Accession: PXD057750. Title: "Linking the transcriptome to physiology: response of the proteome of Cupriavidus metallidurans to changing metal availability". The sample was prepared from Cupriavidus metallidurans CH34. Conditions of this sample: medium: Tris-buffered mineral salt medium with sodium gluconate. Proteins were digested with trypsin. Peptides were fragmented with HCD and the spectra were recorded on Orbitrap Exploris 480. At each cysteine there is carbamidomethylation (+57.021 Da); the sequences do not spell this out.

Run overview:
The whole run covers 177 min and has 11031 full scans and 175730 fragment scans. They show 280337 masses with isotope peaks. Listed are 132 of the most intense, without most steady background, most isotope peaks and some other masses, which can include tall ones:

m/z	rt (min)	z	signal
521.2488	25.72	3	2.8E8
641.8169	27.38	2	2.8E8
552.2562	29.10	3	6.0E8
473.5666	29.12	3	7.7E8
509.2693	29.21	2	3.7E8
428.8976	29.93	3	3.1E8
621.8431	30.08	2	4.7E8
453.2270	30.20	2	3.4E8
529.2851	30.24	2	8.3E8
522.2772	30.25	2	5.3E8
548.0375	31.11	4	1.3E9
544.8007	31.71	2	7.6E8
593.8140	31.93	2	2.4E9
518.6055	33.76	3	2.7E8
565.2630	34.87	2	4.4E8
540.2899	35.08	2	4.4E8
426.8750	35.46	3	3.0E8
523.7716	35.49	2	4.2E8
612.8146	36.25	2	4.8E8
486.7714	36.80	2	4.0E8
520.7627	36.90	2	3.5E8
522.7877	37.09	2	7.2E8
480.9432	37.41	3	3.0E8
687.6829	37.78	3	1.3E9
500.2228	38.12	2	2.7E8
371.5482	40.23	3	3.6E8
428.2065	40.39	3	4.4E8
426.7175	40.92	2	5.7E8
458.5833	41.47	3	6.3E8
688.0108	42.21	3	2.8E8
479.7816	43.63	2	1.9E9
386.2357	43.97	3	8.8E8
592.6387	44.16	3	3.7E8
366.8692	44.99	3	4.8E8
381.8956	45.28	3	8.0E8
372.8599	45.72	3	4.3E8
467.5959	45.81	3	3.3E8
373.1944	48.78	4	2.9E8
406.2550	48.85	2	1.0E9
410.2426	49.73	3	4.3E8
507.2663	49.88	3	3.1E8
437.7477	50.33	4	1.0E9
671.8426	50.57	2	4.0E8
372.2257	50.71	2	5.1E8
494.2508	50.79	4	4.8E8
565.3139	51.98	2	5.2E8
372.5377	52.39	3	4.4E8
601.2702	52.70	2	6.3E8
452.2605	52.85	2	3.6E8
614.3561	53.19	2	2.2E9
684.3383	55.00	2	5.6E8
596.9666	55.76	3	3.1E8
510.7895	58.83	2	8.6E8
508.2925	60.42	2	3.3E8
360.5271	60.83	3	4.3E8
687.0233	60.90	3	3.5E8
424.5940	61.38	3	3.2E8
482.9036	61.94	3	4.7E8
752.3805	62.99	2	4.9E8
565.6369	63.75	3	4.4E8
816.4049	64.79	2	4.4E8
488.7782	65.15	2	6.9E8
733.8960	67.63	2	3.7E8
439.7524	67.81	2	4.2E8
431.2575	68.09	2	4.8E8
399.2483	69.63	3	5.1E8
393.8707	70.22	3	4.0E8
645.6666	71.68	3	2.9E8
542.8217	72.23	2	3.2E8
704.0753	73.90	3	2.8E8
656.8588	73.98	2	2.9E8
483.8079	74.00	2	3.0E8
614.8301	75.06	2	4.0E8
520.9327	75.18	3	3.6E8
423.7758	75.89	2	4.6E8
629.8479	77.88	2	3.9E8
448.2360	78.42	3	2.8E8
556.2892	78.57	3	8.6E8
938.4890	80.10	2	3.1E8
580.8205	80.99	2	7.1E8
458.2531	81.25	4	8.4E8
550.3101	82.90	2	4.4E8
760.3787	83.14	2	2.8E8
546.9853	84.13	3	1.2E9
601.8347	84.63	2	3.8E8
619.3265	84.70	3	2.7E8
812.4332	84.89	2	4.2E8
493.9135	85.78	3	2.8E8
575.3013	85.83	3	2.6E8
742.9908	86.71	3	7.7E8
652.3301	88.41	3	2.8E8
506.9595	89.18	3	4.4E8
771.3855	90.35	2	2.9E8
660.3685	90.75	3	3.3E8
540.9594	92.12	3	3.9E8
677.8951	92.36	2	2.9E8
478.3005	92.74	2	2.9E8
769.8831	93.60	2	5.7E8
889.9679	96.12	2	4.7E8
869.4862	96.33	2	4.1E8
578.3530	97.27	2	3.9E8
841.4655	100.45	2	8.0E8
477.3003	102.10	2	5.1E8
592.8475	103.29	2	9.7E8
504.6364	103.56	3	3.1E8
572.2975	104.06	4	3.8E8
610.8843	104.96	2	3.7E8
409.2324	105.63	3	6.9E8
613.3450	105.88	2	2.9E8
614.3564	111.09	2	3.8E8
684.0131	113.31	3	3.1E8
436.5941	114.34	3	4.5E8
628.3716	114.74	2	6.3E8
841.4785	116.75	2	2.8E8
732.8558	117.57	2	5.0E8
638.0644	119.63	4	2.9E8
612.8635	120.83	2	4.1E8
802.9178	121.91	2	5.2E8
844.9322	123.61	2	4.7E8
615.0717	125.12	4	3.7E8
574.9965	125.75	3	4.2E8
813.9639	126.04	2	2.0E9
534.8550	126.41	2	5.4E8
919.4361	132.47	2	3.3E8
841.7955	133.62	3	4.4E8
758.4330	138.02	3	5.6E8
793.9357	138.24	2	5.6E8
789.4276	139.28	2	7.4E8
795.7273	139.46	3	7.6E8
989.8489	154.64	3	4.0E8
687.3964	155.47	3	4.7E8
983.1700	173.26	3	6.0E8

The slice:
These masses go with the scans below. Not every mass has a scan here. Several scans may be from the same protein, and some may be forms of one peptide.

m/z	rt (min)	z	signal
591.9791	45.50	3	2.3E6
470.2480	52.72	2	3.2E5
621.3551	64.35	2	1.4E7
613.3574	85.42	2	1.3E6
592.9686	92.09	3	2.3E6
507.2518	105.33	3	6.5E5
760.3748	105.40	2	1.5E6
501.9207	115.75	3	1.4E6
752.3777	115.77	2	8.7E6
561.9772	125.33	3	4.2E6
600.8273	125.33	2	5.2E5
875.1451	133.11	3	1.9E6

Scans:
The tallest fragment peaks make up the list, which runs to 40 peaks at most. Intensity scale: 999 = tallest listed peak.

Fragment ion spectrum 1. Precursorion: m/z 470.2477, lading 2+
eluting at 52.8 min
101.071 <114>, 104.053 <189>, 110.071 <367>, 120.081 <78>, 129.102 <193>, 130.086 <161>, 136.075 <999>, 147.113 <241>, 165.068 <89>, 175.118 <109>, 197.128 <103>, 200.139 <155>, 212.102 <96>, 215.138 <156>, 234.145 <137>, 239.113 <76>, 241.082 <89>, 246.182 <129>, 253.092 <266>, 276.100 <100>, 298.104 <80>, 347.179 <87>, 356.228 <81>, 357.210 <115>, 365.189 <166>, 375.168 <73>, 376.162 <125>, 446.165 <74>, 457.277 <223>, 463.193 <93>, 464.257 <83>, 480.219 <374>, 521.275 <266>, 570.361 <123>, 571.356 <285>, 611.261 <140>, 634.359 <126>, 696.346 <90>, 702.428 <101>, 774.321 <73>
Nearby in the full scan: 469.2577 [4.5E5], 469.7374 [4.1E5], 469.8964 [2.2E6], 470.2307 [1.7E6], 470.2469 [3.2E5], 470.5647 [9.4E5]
Candidate peptides:
  [-17.0265]-QEGAPSVLR | 50%
  something else | 50%
Interpreted peaks: {"imm. Q": 101.071, "y1": 175.118, "b2": 241.082, "b3": 298.104, "y4-17": 457.277, "y5": 571.356}

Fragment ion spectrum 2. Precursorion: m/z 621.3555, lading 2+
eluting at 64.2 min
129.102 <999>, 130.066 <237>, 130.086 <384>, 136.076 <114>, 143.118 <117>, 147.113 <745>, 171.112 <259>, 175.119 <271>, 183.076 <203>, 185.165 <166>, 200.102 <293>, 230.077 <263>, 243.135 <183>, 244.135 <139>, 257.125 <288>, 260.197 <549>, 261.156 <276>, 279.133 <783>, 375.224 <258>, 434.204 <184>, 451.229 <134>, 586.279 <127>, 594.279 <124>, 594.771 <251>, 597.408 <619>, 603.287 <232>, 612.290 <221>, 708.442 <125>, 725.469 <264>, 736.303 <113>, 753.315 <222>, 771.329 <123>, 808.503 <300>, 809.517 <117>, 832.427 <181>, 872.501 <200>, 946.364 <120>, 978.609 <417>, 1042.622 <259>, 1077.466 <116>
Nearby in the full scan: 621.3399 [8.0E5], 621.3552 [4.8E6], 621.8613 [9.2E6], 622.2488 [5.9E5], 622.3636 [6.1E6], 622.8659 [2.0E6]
Candidate peptides:
  AQGLM[+15.9949]QPILVR | 99%
Interpreted peaks: {"y1": 175.119, "b2-17": 183.076, "b2": 200.102, "b3": 257.125, "y5": 597.408, "y6-17": 708.442, "y6": 725.469, "y7-64": 808.503, "y7": 872.501, "y9-64": 978.609, "y9": 1042.622}

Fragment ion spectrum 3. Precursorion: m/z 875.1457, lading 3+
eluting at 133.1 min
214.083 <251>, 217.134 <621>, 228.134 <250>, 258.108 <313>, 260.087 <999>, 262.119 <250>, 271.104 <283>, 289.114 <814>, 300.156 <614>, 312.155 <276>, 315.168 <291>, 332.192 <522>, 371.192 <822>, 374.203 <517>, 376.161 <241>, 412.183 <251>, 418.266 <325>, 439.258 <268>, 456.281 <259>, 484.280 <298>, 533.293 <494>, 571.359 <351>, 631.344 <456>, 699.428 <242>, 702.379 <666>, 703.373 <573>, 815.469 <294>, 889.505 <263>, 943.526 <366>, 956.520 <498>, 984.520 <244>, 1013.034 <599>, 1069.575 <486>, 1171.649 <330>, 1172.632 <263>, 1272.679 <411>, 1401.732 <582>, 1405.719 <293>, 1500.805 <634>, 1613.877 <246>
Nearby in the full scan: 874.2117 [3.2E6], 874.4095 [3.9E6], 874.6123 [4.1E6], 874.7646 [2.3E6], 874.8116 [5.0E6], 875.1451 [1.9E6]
Candidate peptides:
  GLEALLGGPAEIVETSKQEGAPSVLR isolated at M+2 | 99%
Interpreted peaks: {"int(LGG)": 228.134, "int(EGA)": 258.108, "b3": 300.156, "b4": 371.192, "a5": 456.281, "b5": 484.280, "y5": 571.359, "y7": 699.428, "y9": 956.520, "y19(2+)": 984.520, "y20(2+)": 1013.034, "y21(2+)": 1069.575, "y11": 1171.649, "y12": 1272.679, "y13": 1401.732, "y14": 1500.805, "y15": 1613.877}

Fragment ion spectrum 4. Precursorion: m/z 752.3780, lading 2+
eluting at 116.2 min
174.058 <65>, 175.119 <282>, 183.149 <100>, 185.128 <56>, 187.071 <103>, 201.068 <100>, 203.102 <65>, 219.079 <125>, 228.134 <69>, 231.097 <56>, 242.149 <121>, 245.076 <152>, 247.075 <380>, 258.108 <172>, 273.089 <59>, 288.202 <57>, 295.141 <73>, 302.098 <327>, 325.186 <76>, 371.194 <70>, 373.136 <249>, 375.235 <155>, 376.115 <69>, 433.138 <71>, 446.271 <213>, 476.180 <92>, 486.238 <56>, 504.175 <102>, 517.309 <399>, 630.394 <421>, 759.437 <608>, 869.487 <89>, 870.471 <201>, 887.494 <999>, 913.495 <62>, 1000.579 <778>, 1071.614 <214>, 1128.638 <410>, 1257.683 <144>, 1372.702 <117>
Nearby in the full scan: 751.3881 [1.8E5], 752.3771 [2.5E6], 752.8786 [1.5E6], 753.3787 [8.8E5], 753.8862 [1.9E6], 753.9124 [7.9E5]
Candidate peptides:
  MDEGALQELAASIR | 99%
Interpreted peaks: {"y1": 175.119, "int(AL)": 185.128, "int(EG)": 187.071, "a2": 219.079, "int(LQ)": 242.149, "int(DE)": 245.076, "b2": 247.075, "int(QE)": 258.108, "y2": 288.202, "int(DEG)": 302.098, "int(LQE)": 371.194, "int(DEGA)": 373.136, "y3": 375.235, "b3": 376.115, "b4": 433.138, "y4": 446.271, "a5": 476.180, "b5": 504.175, "y5": 517.309, "y6": 630.394, "y7": 759.437, "y8-18": 869.487, "y8-17": 870.471, "y8": 887.494, "y9": 1000.579, "y10": 1071.614, "y11": 1128.638, "y12": 1257.683, "y13": 1372.702}

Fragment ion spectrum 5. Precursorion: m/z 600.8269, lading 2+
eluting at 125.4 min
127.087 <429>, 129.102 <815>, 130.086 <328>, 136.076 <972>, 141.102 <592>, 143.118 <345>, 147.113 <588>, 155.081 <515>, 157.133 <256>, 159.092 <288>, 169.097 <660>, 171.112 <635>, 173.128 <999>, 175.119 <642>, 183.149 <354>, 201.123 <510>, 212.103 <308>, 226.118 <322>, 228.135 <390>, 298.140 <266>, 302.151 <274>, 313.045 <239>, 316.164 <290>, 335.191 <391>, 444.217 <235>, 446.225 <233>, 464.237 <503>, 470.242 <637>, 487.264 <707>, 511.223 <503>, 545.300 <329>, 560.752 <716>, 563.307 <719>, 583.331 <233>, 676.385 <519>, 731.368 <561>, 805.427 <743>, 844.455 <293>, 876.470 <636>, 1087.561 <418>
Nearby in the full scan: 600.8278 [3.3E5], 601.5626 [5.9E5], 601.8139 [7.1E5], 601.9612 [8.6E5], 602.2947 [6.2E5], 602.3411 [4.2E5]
Candidate peptides:
  LGGPAEIVETSK | 99%
Interpreted peaks: {"y1-18": 129.102, "y1-17": 130.086, "a2": 143.118, "y1": 147.113, "b2": 171.112, "int(GGP)": 212.103, "int(GPA)": 226.118, "b3": 228.135, "int(PAE)": 298.140, "y3": 335.191, "y4-18": 446.225, "y4": 464.237, "y9(2+)": 487.264, "y5-18": 545.300, "y5": 563.307, "y6": 676.385, "y7": 805.427, "y8": 876.470, "y11": 1087.561}

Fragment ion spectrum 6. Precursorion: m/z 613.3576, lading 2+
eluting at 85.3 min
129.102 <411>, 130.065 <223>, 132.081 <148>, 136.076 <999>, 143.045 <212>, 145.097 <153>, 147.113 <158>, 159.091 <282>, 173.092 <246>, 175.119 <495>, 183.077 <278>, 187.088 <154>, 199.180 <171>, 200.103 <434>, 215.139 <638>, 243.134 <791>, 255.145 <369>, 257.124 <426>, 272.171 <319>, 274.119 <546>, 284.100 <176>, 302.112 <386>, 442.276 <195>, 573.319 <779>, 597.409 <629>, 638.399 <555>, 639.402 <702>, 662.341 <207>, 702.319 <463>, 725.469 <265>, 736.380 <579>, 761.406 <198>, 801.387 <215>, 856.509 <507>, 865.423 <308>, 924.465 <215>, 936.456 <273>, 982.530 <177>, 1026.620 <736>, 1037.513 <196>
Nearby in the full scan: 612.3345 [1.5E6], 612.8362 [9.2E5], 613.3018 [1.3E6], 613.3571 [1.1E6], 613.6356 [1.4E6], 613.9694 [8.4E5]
Relative to scan 2, this peptide measures about 16.00 Da lighter. Recurring here: scan 2's b2, b3, y1, y5 and y6. Moved by the same mass: scan 2's y7 to 856.509, y9 to 1026.620.
Candidate peptides:
  AQGLMQPILVR | 99%
Interpreted peaks: {"y1": 175.119, "b2-17": 183.077, "b2": 200.103, "b3": 257.124, "y5": 597.409, "y6": 725.469, "y7": 856.509, "y9": 1026.620}
Probable second peptide in the scan: KGSGEGWVTAEYGMLPR/3 at m/z 613.30, with y2 272.171, y5 573.319, b7 702.319, y6 736.380, b8 801.387, y7 865.423, y8 936.456, y9 1037.513

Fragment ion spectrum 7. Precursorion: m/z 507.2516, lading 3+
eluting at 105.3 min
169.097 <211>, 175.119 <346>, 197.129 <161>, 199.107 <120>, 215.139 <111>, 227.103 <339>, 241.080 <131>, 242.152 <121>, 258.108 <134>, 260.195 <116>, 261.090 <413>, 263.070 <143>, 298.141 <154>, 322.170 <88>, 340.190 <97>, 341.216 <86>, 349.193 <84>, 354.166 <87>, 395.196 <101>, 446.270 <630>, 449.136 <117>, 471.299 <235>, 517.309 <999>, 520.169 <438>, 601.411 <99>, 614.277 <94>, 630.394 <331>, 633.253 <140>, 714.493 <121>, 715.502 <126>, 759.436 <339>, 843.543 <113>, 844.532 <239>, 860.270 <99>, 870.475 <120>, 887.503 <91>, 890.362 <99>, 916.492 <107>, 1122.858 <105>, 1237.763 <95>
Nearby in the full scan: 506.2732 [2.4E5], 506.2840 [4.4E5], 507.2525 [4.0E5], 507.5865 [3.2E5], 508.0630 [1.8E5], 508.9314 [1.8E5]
Relative to scan 4, this peptide measures about 15.99 Da heavier. Shared peaks include that scan's y1, y4, y5, y6, y7 and y8. Shifted by that mass: that scan's b2 to 263.070, b4 to 449.136, b5 to 520.169.
Candidate peptides:
  M[+15.9949]DEGALQELAASIR | 99%
Interpreted peaks: {"y1": 175.119, "int(LQ)": 242.152, "int(QE)": 258.108, "b2": 263.070, "y4": 446.270, "b4": 449.136, "y5": 517.309, "b5": 520.169, "y6": 630.394, "b6": 633.253, "y7": 759.436, "y8-17": 870.475, "y8": 887.503, "b8": 890.362}

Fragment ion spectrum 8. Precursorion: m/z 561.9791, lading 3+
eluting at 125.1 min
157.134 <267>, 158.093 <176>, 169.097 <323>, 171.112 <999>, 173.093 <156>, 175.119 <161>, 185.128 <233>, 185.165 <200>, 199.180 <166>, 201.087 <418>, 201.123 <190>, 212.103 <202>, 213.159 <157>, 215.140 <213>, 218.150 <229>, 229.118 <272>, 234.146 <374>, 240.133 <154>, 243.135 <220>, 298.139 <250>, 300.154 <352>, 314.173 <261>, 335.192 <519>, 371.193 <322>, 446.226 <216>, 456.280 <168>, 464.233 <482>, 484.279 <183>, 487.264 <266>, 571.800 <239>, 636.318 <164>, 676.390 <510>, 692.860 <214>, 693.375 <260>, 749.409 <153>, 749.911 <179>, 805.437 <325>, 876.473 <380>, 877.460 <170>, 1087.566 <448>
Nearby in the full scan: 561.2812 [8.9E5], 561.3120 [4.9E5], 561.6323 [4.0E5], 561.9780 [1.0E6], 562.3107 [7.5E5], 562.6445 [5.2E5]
Relative to scan 5, the neutral mass is about 483.28 Da heavier. The two peak together, so the shorter may have broken off the longer in the ion source. Recurring here: scan 5's y3, y4, y6, y7, y8, y9(2+) and y11.
Candidate peptides:
  GLEALLGGPAEIVETSK | 99%
Interpreted peaks: {"int(AL-28)": 157.134, "int(PA)": 169.097, "b2": 171.112, "int(EA-28)": 173.093, "int(AL)": 185.128, "int(IV-28)": 185.165, "int(EA)": 201.087, "int(VE-28)": 201.123, "int(GGP)": 212.103, "int(IV)": 213.159, "int(LE-28)": 215.140, "int(VE)": 229.118, "y2": 234.146, "int(LE)": 243.135, "int(PAE)": 298.139, "b3": 300.154, "int(LEA)": 314.173, "y3": 335.192, "b4": 371.193, "y4-18": 446.226, "a5": 456.280, "y4": 464.233, "b5": 484.279, "y9(2+)": 487.264, "y6": 676.390, "y7": 805.437, "y8": 876.473, "y11": 1087.566}

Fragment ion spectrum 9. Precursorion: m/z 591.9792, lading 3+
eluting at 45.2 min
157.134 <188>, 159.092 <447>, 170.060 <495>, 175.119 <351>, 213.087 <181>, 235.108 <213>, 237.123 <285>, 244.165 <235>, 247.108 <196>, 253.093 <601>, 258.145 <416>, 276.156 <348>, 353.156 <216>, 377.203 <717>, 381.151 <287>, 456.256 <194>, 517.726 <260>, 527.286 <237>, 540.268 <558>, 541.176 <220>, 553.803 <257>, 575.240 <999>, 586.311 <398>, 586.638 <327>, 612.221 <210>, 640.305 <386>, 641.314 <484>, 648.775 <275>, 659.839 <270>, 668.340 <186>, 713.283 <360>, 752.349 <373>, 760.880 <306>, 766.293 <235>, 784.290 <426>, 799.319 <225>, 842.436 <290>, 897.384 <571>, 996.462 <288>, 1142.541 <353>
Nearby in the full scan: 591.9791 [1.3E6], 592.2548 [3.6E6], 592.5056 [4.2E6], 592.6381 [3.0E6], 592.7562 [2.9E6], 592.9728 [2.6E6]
Candidate peptides:
  RVAEPDRYEIIAGER | 60%
  something else | 40%
Interpreted peaks: {"y1": 175.119, "b4": 456.256, "y5-18": 527.286, "y9(2+)": 553.803, "p-17(3+)": 586.311, "y11(2+)": 659.839, "b6": 668.340}
Probable second peptide in the scan: AGDHCATAIHDFEGDQTYTEK/4 at m/z 592.26, with y2 276.156, y3 377.203, b4 381.151, y4 540.268, b6 612.221, y5 641.314, b9 897.384

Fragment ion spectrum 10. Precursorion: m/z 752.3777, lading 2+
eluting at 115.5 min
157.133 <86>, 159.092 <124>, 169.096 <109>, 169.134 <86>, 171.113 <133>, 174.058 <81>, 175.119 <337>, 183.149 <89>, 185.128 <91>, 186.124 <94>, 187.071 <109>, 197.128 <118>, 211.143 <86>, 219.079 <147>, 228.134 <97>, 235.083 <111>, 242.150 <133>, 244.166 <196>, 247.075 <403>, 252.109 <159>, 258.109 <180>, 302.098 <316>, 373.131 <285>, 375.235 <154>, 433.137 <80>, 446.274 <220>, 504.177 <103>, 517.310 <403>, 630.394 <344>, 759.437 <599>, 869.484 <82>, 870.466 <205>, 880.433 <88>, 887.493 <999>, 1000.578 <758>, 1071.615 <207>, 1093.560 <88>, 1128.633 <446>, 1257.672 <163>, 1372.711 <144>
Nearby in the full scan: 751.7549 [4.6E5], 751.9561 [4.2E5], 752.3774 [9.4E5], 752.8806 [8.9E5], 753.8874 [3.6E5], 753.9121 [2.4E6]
The same precursor as scan 4. Shared peaks include that scan's y6, y7, y8, y9, y10, y11, y12 and y13.
Candidate peptides:
  MDEGALQELAASIR | 99%
Interpreted peaks: {"int(AL-28)": 157.133, "y1": 175.119, "int(AL)": 185.128, "int(EG)": 187.071, "a2": 219.079, "int(LQ)": 242.150, "b2": 247.075, "int(QE)": 258.109, "int(DEG)": 302.098, "y3": 375.235, "b4": 433.137, "y4": 446.274, "b5": 504.177, "y5": 517.310, "y6": 630.394, "y7": 759.437, "y8-18": 869.484, "y8-17": 870.466, "y8": 887.493, "y9": 1000.578, "y10": 1071.615, "y11": 1128.633, "y12": 1257.672, "y13": 1372.711}

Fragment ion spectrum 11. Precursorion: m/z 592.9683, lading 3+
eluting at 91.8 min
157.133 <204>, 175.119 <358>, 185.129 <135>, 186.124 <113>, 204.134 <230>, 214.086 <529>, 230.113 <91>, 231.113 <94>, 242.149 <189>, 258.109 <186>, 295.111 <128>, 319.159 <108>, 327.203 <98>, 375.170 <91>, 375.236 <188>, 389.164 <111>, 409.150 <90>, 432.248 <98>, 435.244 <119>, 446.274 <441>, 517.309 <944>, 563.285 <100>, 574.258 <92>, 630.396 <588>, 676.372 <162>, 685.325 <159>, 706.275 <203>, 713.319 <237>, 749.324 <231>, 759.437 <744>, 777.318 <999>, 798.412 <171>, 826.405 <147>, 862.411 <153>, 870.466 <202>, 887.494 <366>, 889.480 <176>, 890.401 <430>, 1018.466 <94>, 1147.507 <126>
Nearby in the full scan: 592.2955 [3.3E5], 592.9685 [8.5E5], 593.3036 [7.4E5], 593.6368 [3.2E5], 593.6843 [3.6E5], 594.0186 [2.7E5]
Compared with scan 7, the neutral mass is about 257.15 Da heavier. Shared peaks include that scan's y1, y4, y5, y6, y7 and y8. Shifted by that mass: scan 7's b4 to 706.275 (b6 here), b5 to 777.318 (b7 here), b6 to 890.401 (b8 here), b8 to 1147.507 (b10 here).
Candidate peptides:
  TRM[+15.9949]DEGALQELAASIR | 99%
Interpreted peaks: {"int(AL-28)": 157.133, "y1": 175.119, "int(AL)": 185.129, "int(AAS)": 230.113, "int(LQ)": 242.149, "int(QE)": 258.109, "y3": 375.236, "b7(2+)": 389.164, "y8-18(2+)": 435.244, "y4": 446.274, "y5": 517.309, "b10(2+)": 574.258, "y6": 630.396, "b6": 706.275, "b7-64": 713.319, "a7": 749.324, "y7": 759.437, "b7": 777.318, "b8-64": 826.405, "a8": 862.411, "y8-17": 870.466, "y8": 887.494, "b8": 890.401, "b9": 1018.466, "b10": 1147.507}
Probable second peptide in the scan: FM[+15.9949]NVLMLDGK/2 at m/z 592.30, with y2 204.134, b2 295.111, y3 319.159, y4 432.248, y5 563.285, y6 676.372, y8 889.480

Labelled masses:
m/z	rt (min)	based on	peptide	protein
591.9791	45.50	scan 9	RVAEPDRYEIIAGER (uncertain)	parB, if the peptide is right
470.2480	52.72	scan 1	[-17.0265]-QEGAPSVLR (only a guess)	parB, if the peptide is right
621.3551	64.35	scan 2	AQGLM[+15.9949]QPILVR	parB
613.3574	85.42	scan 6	AQGLMQPILVR	parB
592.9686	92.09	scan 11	TRM[+15.9949]DEGALQELAASIR	parB
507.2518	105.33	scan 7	M[+15.9949]DEGALQELAASIR	parB
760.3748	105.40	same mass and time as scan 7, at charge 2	M[+15.9949]DEGALQELAASIR	parB
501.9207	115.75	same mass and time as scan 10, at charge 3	MDEGALQELAASIR	parB
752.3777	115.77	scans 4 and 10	MDEGALQELAASIR	parB
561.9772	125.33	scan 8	GLEALLGGPAEIVETSK	parB
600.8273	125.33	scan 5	LGGPAEIVETSK	parB
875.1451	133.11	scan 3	GLEALLGGPAEIVETSKQEGAPSVLR isolated at M+2	parB

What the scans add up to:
- Scans 2, 3, 4, 5, 6, 7, 8, 10 and 11: 6 peptides of Exonuclease involved in chromosome partitioning ParB (parB, Q1LHK1). These scans cover residues 15-40 and 53-79 of its 300 residues. Scans 1 and 9 may belong here too.